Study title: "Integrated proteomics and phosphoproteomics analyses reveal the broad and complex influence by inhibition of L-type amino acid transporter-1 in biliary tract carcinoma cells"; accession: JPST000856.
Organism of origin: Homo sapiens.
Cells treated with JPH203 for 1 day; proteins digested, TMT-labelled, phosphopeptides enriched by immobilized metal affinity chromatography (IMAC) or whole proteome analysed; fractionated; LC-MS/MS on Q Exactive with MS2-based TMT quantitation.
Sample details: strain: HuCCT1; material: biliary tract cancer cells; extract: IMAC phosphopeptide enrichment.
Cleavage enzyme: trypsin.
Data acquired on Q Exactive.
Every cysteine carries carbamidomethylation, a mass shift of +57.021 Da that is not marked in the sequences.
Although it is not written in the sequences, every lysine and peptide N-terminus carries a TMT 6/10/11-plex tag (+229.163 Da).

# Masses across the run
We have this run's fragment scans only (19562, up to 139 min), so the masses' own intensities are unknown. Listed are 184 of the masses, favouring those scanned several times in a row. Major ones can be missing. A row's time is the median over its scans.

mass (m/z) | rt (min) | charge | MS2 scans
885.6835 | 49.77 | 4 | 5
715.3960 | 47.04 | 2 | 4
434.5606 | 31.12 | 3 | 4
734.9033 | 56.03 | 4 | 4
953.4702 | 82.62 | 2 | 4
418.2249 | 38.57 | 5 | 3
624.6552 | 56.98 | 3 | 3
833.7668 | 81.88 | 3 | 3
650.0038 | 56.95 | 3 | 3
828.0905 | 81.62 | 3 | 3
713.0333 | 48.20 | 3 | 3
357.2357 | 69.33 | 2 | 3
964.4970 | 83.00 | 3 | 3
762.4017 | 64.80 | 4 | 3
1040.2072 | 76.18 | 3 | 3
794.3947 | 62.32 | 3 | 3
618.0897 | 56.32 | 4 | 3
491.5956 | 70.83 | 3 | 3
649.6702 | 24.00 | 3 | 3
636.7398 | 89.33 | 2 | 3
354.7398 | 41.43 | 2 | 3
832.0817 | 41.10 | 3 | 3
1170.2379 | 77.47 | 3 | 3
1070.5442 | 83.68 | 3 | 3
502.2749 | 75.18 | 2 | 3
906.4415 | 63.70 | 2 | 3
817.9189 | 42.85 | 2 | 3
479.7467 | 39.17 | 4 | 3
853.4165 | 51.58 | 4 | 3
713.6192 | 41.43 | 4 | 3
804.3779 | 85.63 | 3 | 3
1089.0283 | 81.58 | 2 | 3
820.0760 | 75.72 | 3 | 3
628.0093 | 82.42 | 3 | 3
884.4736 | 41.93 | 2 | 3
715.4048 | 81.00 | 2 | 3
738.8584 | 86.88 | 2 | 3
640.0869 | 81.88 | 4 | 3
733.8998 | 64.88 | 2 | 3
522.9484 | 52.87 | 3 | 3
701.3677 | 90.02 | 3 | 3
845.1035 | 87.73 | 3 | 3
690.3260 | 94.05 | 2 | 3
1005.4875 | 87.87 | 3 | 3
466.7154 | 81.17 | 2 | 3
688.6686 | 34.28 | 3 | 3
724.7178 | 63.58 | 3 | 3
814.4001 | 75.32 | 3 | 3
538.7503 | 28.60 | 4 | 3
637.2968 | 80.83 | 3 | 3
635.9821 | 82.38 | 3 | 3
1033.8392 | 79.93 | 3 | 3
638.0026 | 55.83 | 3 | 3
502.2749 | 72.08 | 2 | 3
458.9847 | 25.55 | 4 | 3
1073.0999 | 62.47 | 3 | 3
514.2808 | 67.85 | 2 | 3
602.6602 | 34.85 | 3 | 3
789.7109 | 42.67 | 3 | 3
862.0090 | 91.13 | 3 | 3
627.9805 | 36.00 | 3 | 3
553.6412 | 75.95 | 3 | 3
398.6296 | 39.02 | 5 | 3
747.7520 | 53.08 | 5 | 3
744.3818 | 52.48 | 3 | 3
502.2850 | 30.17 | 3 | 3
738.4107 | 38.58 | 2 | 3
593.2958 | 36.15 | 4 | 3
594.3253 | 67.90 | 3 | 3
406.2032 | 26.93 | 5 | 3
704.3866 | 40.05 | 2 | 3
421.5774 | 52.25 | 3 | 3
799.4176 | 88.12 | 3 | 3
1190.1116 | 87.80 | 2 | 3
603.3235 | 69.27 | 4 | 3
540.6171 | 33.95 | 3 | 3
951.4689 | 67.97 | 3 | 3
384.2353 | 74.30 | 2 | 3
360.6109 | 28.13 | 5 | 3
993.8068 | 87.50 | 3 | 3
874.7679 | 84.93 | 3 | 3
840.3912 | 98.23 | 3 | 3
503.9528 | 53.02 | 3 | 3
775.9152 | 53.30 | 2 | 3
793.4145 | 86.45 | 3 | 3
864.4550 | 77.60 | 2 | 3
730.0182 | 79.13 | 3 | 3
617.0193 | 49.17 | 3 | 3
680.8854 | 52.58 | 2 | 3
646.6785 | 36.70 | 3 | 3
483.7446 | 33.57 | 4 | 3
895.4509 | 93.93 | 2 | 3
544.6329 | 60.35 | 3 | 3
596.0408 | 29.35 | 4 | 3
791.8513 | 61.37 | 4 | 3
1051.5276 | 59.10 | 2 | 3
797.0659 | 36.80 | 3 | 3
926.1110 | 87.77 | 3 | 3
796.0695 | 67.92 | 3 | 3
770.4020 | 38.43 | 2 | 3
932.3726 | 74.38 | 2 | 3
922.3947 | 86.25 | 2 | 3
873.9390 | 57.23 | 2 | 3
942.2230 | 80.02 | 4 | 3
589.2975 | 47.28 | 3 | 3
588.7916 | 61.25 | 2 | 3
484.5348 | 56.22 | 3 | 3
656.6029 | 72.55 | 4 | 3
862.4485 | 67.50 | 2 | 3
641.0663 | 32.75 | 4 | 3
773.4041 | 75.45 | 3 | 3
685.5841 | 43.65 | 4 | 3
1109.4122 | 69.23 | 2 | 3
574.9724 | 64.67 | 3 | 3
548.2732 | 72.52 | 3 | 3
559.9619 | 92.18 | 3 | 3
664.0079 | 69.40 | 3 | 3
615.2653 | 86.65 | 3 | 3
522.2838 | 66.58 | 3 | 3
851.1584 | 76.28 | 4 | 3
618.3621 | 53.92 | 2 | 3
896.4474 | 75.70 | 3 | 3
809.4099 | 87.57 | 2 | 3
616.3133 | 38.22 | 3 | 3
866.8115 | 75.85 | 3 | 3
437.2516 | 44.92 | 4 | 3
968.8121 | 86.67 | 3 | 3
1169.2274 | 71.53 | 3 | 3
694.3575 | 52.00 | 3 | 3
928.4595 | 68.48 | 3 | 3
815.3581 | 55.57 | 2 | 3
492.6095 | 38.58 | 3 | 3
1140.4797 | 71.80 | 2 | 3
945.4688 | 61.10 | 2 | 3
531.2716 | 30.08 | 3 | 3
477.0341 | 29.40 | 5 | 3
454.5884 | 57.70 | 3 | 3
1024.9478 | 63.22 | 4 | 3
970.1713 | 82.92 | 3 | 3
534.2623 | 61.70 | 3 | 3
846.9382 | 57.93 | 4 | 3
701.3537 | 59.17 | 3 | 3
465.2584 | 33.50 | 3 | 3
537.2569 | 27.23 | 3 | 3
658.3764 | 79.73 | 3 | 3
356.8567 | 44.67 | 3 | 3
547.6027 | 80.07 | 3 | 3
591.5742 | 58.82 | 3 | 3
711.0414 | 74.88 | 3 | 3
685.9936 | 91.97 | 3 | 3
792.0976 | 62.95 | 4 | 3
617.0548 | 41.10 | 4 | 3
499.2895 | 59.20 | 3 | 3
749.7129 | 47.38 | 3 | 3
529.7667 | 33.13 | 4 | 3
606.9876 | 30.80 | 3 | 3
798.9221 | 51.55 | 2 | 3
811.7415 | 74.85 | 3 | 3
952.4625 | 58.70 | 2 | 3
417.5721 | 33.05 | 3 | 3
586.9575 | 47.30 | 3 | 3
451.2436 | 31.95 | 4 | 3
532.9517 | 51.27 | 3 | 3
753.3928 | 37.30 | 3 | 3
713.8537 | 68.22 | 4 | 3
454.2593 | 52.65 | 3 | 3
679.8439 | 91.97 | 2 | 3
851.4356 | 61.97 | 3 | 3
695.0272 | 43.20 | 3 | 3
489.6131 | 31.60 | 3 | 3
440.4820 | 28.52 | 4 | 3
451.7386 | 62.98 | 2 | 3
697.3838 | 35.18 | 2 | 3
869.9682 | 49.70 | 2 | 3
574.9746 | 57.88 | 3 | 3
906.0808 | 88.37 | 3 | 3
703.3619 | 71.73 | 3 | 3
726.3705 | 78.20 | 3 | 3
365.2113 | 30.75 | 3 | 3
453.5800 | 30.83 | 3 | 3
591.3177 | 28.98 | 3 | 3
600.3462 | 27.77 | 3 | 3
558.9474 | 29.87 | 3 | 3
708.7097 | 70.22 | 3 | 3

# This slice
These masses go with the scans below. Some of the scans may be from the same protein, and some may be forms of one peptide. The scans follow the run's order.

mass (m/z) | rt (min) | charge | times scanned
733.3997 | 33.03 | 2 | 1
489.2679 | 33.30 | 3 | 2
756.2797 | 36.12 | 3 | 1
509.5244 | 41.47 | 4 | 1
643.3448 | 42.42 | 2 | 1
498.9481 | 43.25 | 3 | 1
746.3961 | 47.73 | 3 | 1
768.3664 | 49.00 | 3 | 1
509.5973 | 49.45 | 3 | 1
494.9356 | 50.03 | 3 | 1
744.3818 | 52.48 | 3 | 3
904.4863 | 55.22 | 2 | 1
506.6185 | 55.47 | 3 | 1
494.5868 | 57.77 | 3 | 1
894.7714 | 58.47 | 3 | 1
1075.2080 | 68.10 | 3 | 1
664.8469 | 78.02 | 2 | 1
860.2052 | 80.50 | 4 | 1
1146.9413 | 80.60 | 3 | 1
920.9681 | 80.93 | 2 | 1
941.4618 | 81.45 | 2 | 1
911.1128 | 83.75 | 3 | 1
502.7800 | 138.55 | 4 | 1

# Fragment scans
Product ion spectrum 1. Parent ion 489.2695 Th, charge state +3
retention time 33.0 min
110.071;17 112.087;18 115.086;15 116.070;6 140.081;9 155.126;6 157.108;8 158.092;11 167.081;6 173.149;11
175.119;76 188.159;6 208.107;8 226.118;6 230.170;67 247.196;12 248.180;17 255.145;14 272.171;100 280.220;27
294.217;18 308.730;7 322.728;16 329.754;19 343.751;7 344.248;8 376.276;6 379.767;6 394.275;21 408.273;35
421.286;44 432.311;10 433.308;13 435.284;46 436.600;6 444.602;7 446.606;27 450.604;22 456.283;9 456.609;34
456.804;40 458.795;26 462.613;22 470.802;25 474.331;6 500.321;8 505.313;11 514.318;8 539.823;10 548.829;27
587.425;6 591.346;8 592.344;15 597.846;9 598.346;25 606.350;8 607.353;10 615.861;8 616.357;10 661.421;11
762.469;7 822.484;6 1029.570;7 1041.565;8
Matched peaks:
mz,ion
112.087,Imm-R-NH3
157.108,y1-H2O
158.092,y1-NH3
175.119,y1
230.170,whole tag
255.145,y2-NH3
272.171,y2
294.217,b1++
322.728,b2++
435.284,b4++
456.609,p-H3PO4+++
470.802,b5++
505.313,b6-H2O++
514.318,b6++
548.829,b7-H3PO4++
587.425,b1
Proposed sequence: KGPQASS[+79.9663]PR
ID confidence: highly likely
Runners-up: KGPQAS[+79.9663]SPR - less likely
Too few site-determining ions to place the modification firmly.

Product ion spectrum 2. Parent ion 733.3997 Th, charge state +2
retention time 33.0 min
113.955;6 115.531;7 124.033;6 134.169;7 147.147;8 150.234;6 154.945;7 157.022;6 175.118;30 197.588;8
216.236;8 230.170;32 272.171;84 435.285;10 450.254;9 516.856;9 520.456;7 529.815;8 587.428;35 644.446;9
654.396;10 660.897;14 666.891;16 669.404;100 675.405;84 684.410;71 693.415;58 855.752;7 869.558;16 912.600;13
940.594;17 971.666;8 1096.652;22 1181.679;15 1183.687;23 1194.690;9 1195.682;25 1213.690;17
The same neutral mass as scan 1, in a different charge state and at about the same time. Shared peaks include scan 1's b1, b4++, y1 and y2.
Matched peaks:
mz,ion
175.118,y1
230.170,whole tag
272.171,y2
435.285,b4++
587.428,b1
644.446,b2
684.410,p-H3PO4++
869.558,b4
912.600,a5
940.594,b5
1096.652,b7-H3PO4
Proposed sequence: KGPQASS[+79.9663]PR
ID confidence: highly likely
Runners-up: -

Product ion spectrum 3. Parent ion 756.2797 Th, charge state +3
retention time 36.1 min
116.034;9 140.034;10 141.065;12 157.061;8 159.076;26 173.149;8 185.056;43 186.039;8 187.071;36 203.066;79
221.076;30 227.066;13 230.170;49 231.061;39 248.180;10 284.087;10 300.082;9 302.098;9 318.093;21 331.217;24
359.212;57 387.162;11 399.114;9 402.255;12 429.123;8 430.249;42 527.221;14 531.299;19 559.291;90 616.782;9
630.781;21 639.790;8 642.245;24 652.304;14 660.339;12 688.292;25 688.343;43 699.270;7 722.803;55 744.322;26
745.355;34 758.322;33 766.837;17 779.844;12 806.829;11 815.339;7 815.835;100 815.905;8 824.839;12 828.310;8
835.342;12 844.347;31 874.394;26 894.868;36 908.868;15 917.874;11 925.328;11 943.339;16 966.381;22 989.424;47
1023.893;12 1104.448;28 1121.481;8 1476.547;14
Matched peaks: no assignments
Proposed sequence: unidentified

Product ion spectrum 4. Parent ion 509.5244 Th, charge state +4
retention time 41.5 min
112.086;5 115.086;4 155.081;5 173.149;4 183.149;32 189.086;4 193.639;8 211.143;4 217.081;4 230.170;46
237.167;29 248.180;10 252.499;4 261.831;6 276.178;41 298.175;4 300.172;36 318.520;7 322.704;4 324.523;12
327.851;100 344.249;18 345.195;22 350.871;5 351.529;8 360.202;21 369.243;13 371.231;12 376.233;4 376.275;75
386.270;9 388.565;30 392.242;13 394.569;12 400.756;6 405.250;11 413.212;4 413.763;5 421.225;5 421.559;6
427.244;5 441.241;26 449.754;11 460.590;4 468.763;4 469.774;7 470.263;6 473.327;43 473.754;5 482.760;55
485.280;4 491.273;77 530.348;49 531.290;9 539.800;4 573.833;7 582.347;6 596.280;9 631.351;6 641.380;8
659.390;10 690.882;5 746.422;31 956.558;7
Matched peaks:
mz,ion
112.086,Imm-R-NH3
155.081,int(GP)
183.149,int(PI-CO)
189.086,int(SE-CO)
193.639,b1++
211.143,int(PI)
217.081,int(SE)
230.170,whole tag
237.167,y2++
261.831,b5+++
298.175,int(PIS)
300.172,b6+++
376.275,y1
386.270,b1
392.242,b5++
441.241,b6-NH3++
449.754,b6++
469.774,y7-H2O++
473.327,y2
491.273,b7-H3PO4++
530.348,y3
539.800,b8-H3PO4++
641.380,y4-H2O
659.390,y4
746.422,y5
956.558,y7
Proposed sequence: RPSGRDT[+79.9663]PISEGPK
ID confidence: almost certain
Runners-up: -

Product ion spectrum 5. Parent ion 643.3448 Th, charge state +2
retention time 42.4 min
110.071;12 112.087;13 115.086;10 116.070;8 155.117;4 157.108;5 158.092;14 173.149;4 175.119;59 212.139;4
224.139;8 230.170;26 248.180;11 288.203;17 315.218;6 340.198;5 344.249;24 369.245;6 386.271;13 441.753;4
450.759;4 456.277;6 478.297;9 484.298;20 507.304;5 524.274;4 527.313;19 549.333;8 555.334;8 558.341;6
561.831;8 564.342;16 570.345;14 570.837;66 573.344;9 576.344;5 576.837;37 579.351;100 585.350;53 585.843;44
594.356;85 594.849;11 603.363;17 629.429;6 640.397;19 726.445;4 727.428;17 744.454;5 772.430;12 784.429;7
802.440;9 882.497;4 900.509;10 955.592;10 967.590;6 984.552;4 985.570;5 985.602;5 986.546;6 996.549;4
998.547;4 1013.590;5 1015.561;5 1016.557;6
Matched peaks:
mz,ion
112.087,Imm-R-NH3
157.108,y1-H2O
158.092,y1-NH3
175.119,y1
230.170,whole tag
288.203,y2
386.271,b1
450.759,b7-H3PO4++
456.277,b2-NH3
507.304,b8-H3PO4++
527.313,b3-NH3
594.356,p-H3PO4++
640.397,b4-NH3
726.445,b5-H2O
727.428,b5-NH3
744.454,b5
802.440,y8-H3PO4
900.509,b7-H3PO4
1013.590,b8-H3PO4
Proposed sequence: RSALSSS[+79.9663]LR
ID confidence: more likely than not
Runners-up: RSALSS[+79.9663]SLR - less likely
Too few site-determining ions to place the modification firmly.

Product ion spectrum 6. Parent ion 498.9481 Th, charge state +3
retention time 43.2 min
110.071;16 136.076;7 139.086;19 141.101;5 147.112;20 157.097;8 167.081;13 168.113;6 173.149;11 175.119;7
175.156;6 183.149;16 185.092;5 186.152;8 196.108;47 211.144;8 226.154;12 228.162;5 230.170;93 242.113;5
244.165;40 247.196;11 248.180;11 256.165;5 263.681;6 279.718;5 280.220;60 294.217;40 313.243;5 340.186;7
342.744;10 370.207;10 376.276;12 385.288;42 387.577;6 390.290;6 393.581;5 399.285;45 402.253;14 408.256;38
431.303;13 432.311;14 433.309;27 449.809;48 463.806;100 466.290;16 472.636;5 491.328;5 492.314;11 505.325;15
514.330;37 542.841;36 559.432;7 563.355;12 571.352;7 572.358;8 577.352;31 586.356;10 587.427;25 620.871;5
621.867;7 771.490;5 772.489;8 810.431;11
Matched peaks: no assignments
Proposed sequence: unidentified

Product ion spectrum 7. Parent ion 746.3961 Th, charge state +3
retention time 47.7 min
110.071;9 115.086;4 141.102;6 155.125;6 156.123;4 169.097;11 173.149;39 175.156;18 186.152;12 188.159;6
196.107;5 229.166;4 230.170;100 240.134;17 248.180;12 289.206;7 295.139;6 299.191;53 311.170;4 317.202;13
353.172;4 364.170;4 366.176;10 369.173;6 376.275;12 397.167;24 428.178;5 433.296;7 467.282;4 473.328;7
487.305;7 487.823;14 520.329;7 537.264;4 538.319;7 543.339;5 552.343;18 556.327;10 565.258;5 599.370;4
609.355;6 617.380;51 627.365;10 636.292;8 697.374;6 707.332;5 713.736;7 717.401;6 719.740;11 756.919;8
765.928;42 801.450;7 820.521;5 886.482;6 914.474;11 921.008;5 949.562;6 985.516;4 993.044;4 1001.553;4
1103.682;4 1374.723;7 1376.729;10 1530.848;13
Matched peaks:
mz,ion
230.170,whole tag
240.134,int(PAA)
311.170,int(PAAA)
369.173,a1
376.275,y1
397.167,b1
428.178,int(PGGTD)
433.296,y2
467.282,b3-H3PO4
487.823,y5++
520.329,y3
537.264,a3
538.319,b4-H3PO4
543.339,y6-H2O++
552.343,y6++
565.258,b3
599.370,y4-H2O
609.355,b5-H3PO4
617.380,y4
636.292,b4
707.332,b5
713.736,p-H3PO4+++
717.401,y10++
756.919,y11-H2O++
765.928,y11++
801.450,y12++
921.008,y15++
1103.682,y6
1530.848,y11
Proposed sequence: S[+79.9663]PAAAPGGTDEKPSGK
ID confidence: almost certain
Runners-up: -

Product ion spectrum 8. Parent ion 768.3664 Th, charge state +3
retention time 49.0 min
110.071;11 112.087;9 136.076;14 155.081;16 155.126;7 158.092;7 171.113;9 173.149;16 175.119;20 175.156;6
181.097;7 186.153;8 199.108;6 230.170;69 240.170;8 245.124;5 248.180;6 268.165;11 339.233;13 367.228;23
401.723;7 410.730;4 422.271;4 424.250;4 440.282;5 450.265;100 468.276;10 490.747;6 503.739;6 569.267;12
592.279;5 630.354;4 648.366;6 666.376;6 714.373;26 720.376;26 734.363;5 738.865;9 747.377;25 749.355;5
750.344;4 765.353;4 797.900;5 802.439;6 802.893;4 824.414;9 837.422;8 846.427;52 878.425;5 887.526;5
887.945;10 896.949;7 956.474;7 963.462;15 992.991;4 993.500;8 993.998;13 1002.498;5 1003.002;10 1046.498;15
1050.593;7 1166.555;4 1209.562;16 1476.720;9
Matched peaks:
mz,ion
110.071,Imm-H
112.087,Imm-R-NH3
136.076,Imm-Y
158.092,y1-NH3
175.119,y1
230.170,whole tag
245.124,y2-NH3
268.165,int(PGI)
339.233,a1
367.228,b1
401.723,b6-H3PO4++
440.282,a2
450.265,b2-H2O
468.276,b2
490.747,y9++
569.267,y5
648.366,b4-H3PO4
749.355,y7-H2O
750.344,y7-NH3
802.439,b6-H3PO4
963.462,y9-NH3
Proposed sequence: HTPT[+79.9663]PGIYM[+15.9949]GRPTYGSSR
ID confidence: about even
Runners-up: HT[+79.9663]PTPGIYM[+15.9949]GRPTYGSSR - less likely; HTPTPGIY[+79.9663]M[+15.9949]GRPTYGSSR - less likely
Too few site-determining ions to place the modification firmly.

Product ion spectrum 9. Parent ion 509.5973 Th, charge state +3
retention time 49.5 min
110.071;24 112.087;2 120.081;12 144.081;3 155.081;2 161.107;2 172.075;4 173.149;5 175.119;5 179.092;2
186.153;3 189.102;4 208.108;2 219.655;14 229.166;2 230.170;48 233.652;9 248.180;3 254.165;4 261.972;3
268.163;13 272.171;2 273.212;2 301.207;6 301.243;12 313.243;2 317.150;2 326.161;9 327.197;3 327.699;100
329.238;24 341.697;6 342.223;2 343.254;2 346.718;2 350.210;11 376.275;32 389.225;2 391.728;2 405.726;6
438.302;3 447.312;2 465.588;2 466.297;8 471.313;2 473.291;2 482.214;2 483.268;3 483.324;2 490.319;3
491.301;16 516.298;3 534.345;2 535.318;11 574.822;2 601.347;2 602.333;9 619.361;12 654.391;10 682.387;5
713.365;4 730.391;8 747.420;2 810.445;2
Matched peaks:
mz,ion
110.071,Imm-H
120.081,Imm-F
230.170,whole tag
233.652,b2++
268.163,b3-H3PO4++
301.243,a1
317.150,b3++
329.238,b1
341.697,b4-H3PO4++
376.275,y1
405.726,b5-H3PO4++
438.302,a2
466.297,b2
473.291,y2-H2O
491.301,y2
535.318,b3-H3PO4
601.347,y3-H2O
602.333,y3-NH3
619.361,y3
682.387,b4-H3PO4
730.391,y4-NH3
747.420,y4
810.445,b5-H3PO4
Proposed sequence: VHS[+79.9663]FQQDK
ID confidence: almost certain
Runners-up: -

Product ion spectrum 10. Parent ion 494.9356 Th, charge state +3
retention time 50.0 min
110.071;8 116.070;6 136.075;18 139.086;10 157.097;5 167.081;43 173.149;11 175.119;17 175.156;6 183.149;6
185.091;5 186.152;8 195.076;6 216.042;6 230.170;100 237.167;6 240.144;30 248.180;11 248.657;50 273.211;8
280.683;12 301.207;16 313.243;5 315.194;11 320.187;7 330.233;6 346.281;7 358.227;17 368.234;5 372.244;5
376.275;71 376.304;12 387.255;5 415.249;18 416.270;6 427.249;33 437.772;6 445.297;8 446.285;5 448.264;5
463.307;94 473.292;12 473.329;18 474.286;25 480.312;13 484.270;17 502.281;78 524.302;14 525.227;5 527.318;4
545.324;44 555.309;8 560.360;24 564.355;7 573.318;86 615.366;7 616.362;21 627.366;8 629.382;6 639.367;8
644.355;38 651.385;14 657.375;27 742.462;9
Matched peaks:
mz,ion
230.170,whole tag
330.233,a1
358.227,b1
376.275,y1
427.249,b2-H3PO4
445.297,y2-H2O
446.285,y2-NH3
463.307,y2
524.302,b3-H3PO4
525.227,b2
564.355,y3
651.385,y4
Proposed sequence: QS[+79.9663]PPISTSK
ID confidence: almost certain
Runners-up: -

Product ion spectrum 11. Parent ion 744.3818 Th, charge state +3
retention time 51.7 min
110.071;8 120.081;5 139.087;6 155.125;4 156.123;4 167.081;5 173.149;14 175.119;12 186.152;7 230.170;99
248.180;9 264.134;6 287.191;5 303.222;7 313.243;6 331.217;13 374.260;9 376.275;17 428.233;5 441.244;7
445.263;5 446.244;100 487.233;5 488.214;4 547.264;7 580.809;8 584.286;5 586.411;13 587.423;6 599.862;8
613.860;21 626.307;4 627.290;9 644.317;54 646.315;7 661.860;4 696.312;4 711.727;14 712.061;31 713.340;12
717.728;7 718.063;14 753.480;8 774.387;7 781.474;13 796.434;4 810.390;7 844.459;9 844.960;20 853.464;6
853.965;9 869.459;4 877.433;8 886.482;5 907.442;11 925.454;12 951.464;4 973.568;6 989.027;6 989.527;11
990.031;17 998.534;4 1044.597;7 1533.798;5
Matched peaks:
mz,ion
175.119,y1
230.170,whole tag
303.222,a1
331.217,b1
428.233,b2-NH3
445.263,b2
547.264,y5
626.307,y6-H2O
627.290,y6-NH3
644.317,y6
713.340,y7-H3PO4
810.390,y8-H3PO4
844.459,y14-H3PO4++
844.960,y14-H3PO4++ 13C
907.442,y9-H3PO4
Proposed sequence: TNPPTQKPPS[+79.9663]PPMSGR via the M+1 peak
ID confidence: about even
Runners-up: TNPPT[+79.9663]QKPPSPPMSGR via the M+1 peak - less likely
Too few site-determining ions to place the modification firmly.

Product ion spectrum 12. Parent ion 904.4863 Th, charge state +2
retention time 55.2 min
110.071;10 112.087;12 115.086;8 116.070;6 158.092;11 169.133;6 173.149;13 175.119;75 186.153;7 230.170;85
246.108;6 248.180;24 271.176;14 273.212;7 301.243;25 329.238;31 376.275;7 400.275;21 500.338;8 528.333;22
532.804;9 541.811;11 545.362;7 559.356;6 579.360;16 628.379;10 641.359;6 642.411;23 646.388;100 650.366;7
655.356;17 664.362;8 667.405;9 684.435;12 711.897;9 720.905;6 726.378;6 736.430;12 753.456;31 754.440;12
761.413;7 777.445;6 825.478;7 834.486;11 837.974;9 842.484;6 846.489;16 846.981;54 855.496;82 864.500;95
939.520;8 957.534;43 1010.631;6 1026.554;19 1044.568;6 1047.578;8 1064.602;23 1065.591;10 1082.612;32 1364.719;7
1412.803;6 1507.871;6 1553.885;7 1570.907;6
Matched peaks:
mz,ion
112.087,Imm-R-NH3
158.092,y1-NH3
175.119,y1
230.170,whole tag
246.108,int(SGT)
271.176,y2-NH3
301.243,a1
329.238,b1
400.275,b2
500.338,a3
528.333,b3
532.804,b8-H3PO4++
559.356,y5
628.379,y6-H2O
646.388,y6
655.356,b11-H3PO4++
667.405,b4-NH3
684.435,b4
711.897,b12-H3PO4++
753.456,b5-H3PO4
761.413,y7
855.496,p-H3PO4++
939.520,y9-H2O
957.534,y9
1026.554,y10-H3PO4
1064.602,b8-H3PO4
Proposed sequence: VAQRS[+79.9663]PVDSGTILR
ID confidence: almost certain
Runners-up: -

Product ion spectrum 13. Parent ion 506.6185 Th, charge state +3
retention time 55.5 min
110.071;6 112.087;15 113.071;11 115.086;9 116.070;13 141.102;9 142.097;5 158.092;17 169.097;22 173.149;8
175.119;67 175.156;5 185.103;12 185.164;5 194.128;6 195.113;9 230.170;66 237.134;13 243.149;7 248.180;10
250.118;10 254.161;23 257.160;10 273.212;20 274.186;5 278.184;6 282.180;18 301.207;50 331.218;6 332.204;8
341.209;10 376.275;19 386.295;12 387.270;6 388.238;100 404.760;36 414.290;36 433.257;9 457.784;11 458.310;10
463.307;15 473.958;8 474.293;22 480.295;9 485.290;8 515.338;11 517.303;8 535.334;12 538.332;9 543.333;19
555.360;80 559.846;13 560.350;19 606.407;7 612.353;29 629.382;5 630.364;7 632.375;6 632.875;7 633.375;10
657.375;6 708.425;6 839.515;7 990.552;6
Matched peaks:
mz,ion
112.087,Imm-R-NH3
141.102,int(PA-CO)
158.092,y1-NH3
169.097,int(PA)
175.119,y1
230.170,whole tag
254.161,int(PR)
257.160,y2-NH3
273.212,a1
274.186,y2
278.184,y5++
282.180,int(PAL)
301.207,b1
386.295,a2
387.270,y3
404.760,y7++
414.290,b2
433.257,b6-H3PO4++
458.310,y4
473.958,p-H3PO4+++
515.338,a3
517.303,b8-H3PO4++
535.334,int(PRPAL)
538.332,y5-NH3
543.333,b3
555.360,y5
612.353,b4-H3PO4
Proposed sequence: ALES[+79.9663]PRPALVR
ID confidence: almost certain
Runners-up: -

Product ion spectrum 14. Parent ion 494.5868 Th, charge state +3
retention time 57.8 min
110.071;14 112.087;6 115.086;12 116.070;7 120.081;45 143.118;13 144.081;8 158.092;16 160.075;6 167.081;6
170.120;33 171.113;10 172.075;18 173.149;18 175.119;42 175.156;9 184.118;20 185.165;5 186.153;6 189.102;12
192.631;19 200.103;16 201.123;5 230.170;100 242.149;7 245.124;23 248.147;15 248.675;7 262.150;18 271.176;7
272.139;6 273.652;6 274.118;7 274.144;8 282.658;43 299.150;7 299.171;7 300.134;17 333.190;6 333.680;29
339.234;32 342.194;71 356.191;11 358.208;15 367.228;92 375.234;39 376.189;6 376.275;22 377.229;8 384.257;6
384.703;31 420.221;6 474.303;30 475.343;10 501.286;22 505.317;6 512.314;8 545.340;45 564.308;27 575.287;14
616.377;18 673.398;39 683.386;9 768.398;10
Matched peaks:
mz,ion
110.071,Imm-H
112.087,Imm-R-NH3
120.081,Imm-F
143.118,int(AV-CO)
158.092,y1-NH3
171.113,int(AV)
175.119,y1
184.118,b1++
200.103,int(GAA)
201.123,int(LS)
230.170,whole tag
242.149,int(AAV)
245.124,y2-NH3
248.147,b2++
262.150,y2
282.658,b3-H3PO4++
299.171,int(GAAV)
339.234,a1
356.191,b4-H3PO4++
358.208,y3-NH3
367.228,b1
375.234,y3
384.703,b5-H3PO4++
420.221,b6-H3PO4++
474.303,y4
545.340,y5
564.308,b3-H3PO4
616.377,y6
673.398,y7
768.398,b5-H3PO4
Proposed sequence: HQS[+79.9663]FGAAVLSR
ID confidence: almost certain
Runners-up: -

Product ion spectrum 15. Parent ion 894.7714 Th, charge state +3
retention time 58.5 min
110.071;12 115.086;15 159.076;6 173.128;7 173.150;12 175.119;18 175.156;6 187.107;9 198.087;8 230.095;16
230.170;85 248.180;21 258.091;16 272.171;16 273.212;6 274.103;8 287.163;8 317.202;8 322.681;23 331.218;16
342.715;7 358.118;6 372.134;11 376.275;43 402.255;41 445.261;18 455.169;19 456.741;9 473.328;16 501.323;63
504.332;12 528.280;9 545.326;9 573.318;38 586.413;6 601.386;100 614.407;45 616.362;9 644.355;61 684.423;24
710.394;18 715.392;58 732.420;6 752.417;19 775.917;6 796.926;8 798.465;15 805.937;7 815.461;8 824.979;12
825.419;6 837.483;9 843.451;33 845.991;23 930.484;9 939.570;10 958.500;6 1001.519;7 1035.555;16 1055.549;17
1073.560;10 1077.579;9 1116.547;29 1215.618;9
Matched peaks:
mz,ion
159.076,int(SA)
187.107,int(VS)
230.095,int(PC-CO)
230.170,whole tag
258.091,int(PC)
274.103,int(SAD)
317.202,b1
342.715,y4-H3PO4++
372.134,int(NPC)
376.275,y1
445.261,b2
504.332,y2
528.280,y7-H3PO4++
545.326,a3
573.318,b3
601.386,y3
616.362,a4
644.355,b4
684.423,y4-H3PO4
715.392,b5
798.465,y5-H3PO4
815.461,a6
843.451,b6
930.484,b7
958.500,y6-H3PO4
1001.519,b8
1055.549,y7-H3PO4
1116.547,b9
1215.618,b10
Proposed sequence: SQQAAQSADVSLNPCNT[+79.9663]PQK
ID confidence: almost certain
Runners-up: -

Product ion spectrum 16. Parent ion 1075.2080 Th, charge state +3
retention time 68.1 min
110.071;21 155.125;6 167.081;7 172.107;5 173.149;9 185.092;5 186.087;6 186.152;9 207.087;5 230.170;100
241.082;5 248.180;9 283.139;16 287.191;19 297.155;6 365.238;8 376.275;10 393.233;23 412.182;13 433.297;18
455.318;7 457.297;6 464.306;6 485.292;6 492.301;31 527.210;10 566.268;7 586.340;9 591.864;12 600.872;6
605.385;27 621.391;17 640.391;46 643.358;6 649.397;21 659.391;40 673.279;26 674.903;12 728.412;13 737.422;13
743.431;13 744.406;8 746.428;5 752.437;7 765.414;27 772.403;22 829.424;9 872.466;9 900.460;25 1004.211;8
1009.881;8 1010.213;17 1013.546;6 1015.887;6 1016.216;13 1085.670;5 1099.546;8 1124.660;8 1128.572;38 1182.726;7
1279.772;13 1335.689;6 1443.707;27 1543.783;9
Matched peaks:
mz,ion
110.071,Imm-H
230.170,whole tag
287.191,b1
376.275,y1
433.297,y2
457.297,a3
485.292,b3
586.340,b4
591.864,y7-H3PO4++
640.391,y8-H3PO4++
643.358,b5
659.391,y4
728.412,y5-H3PO4
744.406,a6
772.403,b6
829.424,b7
872.466,a8
900.460,b8
1013.546,b9
1085.670,y6-H3PO4
1128.572,b10
1182.726,y7-H3PO4
1279.772,y8-H3PO4
1443.707,b13
Proposed sequence: GPTTGEGALDLSDVHS[+79.9663]PPKS[+79.9663]PEGK
ID confidence: more likely than not
Runners-up: GPTTGEGALDLS[+79.9663]DVHSPPKS[+79.9663]PEGK - less likely
Too few site-determining ions to place the modification firmly.

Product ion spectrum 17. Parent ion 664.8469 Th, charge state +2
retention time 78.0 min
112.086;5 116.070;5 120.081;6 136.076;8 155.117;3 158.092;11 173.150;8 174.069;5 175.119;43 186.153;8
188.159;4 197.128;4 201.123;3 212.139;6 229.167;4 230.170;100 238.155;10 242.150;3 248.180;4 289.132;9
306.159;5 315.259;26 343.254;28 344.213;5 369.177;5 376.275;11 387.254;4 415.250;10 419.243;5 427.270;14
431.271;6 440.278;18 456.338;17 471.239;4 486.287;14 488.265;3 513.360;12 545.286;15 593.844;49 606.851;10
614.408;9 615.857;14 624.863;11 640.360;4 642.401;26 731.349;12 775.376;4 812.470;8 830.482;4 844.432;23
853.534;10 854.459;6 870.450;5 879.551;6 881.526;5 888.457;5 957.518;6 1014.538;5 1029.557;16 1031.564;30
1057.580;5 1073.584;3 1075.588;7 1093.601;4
Matched peaks:
mz,ion
112.086,Imm-R-NH3
158.092,y1-NH3
175.119,y1
230.170,whole tag
289.132,y2-NH3
306.159,y2
315.259,a1
343.254,b1
419.243,y3
456.338,b2
488.265,y4-H3PO4
513.360,b3
614.408,a4
615.857,p-H3PO4++
642.401,b4
775.376,y7-H3PO4
812.470,b6-H3PO4
888.457,y8-H3PO4
Proposed sequence: ILGETS[+79.9663]LMR
ID confidence: highly likely
Runners-up: ILGET[+79.9663]SLMR - less likely
Too few site-determining ions to place the modification firmly.

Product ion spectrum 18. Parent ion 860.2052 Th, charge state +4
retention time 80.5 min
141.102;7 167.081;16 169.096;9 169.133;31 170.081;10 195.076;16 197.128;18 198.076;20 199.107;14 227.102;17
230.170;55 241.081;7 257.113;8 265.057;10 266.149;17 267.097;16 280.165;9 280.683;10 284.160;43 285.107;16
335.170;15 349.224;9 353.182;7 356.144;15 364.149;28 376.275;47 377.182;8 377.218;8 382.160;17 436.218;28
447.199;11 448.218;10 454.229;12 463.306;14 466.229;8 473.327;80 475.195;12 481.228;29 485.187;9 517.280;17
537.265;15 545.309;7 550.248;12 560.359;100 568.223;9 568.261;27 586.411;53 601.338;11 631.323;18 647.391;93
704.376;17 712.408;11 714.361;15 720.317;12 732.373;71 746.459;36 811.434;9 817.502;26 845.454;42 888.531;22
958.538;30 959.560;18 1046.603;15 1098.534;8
Matched peaks:
mz,ion
230.170,whole tag
356.144,int(PEE)
376.275,y1
485.187,int(PEEE)
517.280,b3
586.411,y3
631.323,b4
704.376,a5
714.361,b5-H2O
732.373,b5
845.454,b6
958.538,b7
Proposed sequence: SAENTILPEEET[+79.9663]VVQNTSAGKDPLK
ID confidence: less likely
Runners-up: SAENTILPEEETVVQNT[+79.9663]SAGKDPLK - less likely; SAENTILPEEETVVQNTS[+79.9663]AGKDPLK - less likely
Too few site-determining ions to place the modification firmly.

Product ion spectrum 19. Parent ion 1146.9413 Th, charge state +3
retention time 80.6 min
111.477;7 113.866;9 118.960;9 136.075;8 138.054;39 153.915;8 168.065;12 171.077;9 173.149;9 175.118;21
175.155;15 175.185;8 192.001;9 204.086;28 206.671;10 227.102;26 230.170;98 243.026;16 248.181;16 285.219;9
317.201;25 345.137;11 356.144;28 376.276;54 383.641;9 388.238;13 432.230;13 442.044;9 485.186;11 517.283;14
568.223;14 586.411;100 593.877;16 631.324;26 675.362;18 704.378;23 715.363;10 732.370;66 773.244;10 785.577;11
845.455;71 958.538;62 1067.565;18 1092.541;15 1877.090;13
Matched peaks:
mz,ion
227.102,int(PE)
230.170,whole tag
317.201,b1
345.137,int(ENT)
356.144,int(PEE)
376.276,y1
388.238,b2
485.186,int(PEEE)
517.283,b3
586.411,y3
593.877,y7++
631.324,b4
704.378,a5
732.370,b5
845.455,b6
958.538,b7
Proposed sequence: SAENTILPEEETVVQNTS[+79.9663]AGKDPLK via the M+1 peak
ID confidence: about even
Runners-up: SAENTILPEEETVVQNT[+79.9663]SAGKDPLK via the M+1 peak - less likely; SAENTILPEEET[+79.9663]VVQNTSAGKDPLK via the M+1 peak - less likely
Too few site-determining ions to place the modification firmly.

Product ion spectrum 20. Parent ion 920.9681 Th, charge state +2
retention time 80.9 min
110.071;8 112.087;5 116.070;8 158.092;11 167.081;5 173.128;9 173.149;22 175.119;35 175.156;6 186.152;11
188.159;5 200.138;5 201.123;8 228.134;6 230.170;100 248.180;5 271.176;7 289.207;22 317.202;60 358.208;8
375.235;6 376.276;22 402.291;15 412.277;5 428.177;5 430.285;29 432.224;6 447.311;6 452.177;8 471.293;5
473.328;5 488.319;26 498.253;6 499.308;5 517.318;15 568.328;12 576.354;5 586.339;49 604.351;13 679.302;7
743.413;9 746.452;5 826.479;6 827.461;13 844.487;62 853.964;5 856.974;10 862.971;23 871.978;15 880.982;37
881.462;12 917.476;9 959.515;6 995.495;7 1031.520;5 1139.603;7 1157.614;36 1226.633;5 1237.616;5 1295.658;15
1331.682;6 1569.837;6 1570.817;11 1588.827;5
Matched peaks:
mz,ion
112.087,Imm-R-NH3
158.092,y1-NH3
173.128,int(LS-CO)
175.119,y1
200.138,int(NL-CO)
201.123,int(LS)
228.134,int(NL)
230.170,whole tag
271.176,y2-NH3
289.207,a1
317.202,b1
358.208,y3-NH3
375.235,y3
402.291,a2
412.277,b2-H2O
428.177,int(PTDN)
430.285,b2
471.293,y4-NH3
488.319,y4
499.308,b3-H2O
517.318,b3
586.339,b4-H3PO4
826.479,y7-H2O
827.461,y7-NH3
844.487,y7
871.978,p-H3PO4++
959.515,y8
1139.603,y10-H2O
1157.614,y10
1226.633,y11-H3PO4
Proposed sequence: SLSS[+79.9663]PTDNLELSLR
ID confidence: highly likely
Runners-up: SLSSPT[+79.9663]DNLELSLR - less likely
Too few site-determining ions to place the modification firmly.

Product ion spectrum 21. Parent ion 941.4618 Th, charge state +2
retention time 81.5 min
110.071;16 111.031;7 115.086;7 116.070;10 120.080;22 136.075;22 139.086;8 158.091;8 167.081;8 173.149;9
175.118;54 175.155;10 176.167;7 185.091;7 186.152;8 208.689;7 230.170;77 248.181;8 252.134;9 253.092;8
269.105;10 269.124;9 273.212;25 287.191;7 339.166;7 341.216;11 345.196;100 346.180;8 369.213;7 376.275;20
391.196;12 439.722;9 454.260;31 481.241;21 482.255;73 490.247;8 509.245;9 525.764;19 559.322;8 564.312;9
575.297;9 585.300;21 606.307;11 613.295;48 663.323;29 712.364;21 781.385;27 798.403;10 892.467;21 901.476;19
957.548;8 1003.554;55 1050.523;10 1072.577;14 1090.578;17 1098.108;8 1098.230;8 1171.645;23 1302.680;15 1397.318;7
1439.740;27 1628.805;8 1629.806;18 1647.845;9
Matched peaks:
mz,ion
110.071,Imm-H
120.080,Imm-F
158.091,y1-NH3
175.118,y1
230.170,whole tag
269.105,int(HM)
345.196,b1
369.213,int(PTAV)
454.260,a2
482.255,b2
490.247,b7-H3PO4++
525.764,b8-H3PO4++
564.312,y4
575.297,b9-H3PO4++
585.300,a3
613.295,b3
712.364,b4
781.385,b5-H3PO4
892.467,p-H3PO4++
1003.554,y9
1050.523,b8-H3PO4
1072.577,y10-H3PO4
1171.645,y11-H3PO4
1302.680,y12-H3PO4
1439.740,y13-H3PO4
Proposed sequence: DHMVS[+79.9663]PTAVAFLER
ID confidence: almost certain
Runners-up: -

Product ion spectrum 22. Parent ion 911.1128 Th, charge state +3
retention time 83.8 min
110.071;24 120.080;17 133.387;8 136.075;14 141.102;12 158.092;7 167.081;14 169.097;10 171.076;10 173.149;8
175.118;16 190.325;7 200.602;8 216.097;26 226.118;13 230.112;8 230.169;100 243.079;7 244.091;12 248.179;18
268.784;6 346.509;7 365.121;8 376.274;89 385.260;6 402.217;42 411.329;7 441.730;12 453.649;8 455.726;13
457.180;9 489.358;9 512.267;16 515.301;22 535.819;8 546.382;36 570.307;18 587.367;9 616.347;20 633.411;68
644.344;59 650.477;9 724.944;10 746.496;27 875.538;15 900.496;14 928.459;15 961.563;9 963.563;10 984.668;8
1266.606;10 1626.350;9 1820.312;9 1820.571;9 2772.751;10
Matched peaks:
mz,ion
230.169,whole tag
376.274,y1
402.217,b2
489.358,y2
515.301,b3
546.382,y3
616.347,a4
633.411,y4
644.344,b4
746.496,y5
875.538,y6
928.459,b7-H3PO4
Proposed sequence: GDLETS[+79.9663]NLQDMQSQEISGLK
ID confidence: about even
Runners-up: GDLET[+79.9663]SNLQDMQSQEISGLK - less likely
Too few site-determining ions to place the modification firmly.

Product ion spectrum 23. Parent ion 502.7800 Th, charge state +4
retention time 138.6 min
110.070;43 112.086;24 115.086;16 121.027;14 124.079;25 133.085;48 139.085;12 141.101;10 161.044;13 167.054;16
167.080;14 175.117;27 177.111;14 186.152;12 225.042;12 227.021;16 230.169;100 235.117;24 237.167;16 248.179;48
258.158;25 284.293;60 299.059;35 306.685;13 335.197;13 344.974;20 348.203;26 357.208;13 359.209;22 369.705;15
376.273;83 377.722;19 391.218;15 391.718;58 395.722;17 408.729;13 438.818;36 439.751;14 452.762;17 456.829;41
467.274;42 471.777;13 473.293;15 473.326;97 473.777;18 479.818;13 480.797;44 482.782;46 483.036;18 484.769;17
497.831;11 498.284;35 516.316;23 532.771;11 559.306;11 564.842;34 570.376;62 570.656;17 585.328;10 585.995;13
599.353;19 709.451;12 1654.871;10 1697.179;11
Matched peaks:
mz,ion
110.070,Imm-H
112.086,Imm-R-NH3
230.169,whole tag
237.167,y2++
258.158,b2++
306.685,b3++
348.203,b4-H2O++
357.208,b4++
359.209,b1
376.273,y1
391.218,int(PHR)
391.718,b5-H3PO4++
473.326,y2
480.797,y6++
498.284,b2-NH3
516.316,y7++
559.306,int(PAPHR)
564.842,y8++
570.376,y3
599.353,y9-H3PO4++
709.451,y4-NH3
Proposed sequence: ERPTS[+79.9663]PAPHRPPK
ID confidence: highly likely
Runners-up: -

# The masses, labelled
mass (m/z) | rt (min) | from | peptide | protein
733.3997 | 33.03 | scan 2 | KGPQASS[+79.9663]PR | REXO1
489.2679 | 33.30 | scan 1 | KGPQASS[+79.9663]PR (site uncertain) | REXO1
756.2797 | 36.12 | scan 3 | not assigned | -
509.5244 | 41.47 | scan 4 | RPSGRDT[+79.9663]PISEGPK | KIF14
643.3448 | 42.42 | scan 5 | RSALSSS[+79.9663]LR (site uncertain) | IQSEC1
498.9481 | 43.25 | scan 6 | not assigned | -
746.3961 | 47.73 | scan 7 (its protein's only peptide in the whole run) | S[+79.9663]PAAAPGGTDEKPSGK | PSMD2 (rests on one peptide)
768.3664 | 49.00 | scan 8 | HTPT[+79.9663]PGIYM[+15.9949]GRPTYGSSR (site uncertain) | TRA2B
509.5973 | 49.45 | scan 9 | VHS[+79.9663]FQQDK | TICRR
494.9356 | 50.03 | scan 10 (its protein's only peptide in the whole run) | QS[+79.9663]PPISTSK | TTK (rests on one peptide)
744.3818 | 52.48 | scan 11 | TNPPTQKPPS[+79.9663]PPMSGR via the M+1 peak (site uncertain) | ABI1
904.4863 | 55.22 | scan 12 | VAQRS[+79.9663]PVDSGTILR | CENPF
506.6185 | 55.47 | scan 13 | ALES[+79.9663]PRPALVR | NHERF1
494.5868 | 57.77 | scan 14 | HQS[+79.9663]FGAAVLSR | ARHGEF16
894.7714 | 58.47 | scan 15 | SQQAAQSADVSLNPCNT[+79.9663]PQK | CENPF
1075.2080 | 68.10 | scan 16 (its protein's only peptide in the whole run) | GPTTGEGALDLSDVHS[+79.9663]PPKS[+79.9663]PEGK (site uncertain) | CEP43 (rests on one peptide)
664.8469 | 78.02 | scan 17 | ILGETS[+79.9663]LMR (site uncertain) | CHEK2
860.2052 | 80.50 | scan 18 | SAENTILPEEET[+79.9663]VVQNTSAGKDPLK (site uncertain) | KIF14
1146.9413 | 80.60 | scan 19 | SAENTILPEEETVVQNTS[+79.9663]AGKDPLK via the M+1 peak (site uncertain) | KIF14
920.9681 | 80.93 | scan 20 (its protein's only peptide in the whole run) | SLSS[+79.9663]PTDNLELSLR (site uncertain) | GIT1 (rests on one peptide)
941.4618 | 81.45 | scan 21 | DHMVS[+79.9663]PTAVAFLER | STX10
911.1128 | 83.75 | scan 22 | GDLETS[+79.9663]NLQDMQSQEISGLK (site uncertain) | CENPF
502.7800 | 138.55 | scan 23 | ERPTS[+79.9663]PAPHRPPK | SIRT6

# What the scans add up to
- Scans 4, 18 and 19: 2 peptides of Kinesin-like protein KIF14 (KIF14, Q15058). These scans cover residues 329-353 and 909-922 of its 1648 residues.
- Scans 12, 15 and 22: 3 peptides of Centromere protein F (CENPF, P49454). These scans cover residues 128-147, 1243-1262 and 3050-3063 of its 3114 residues.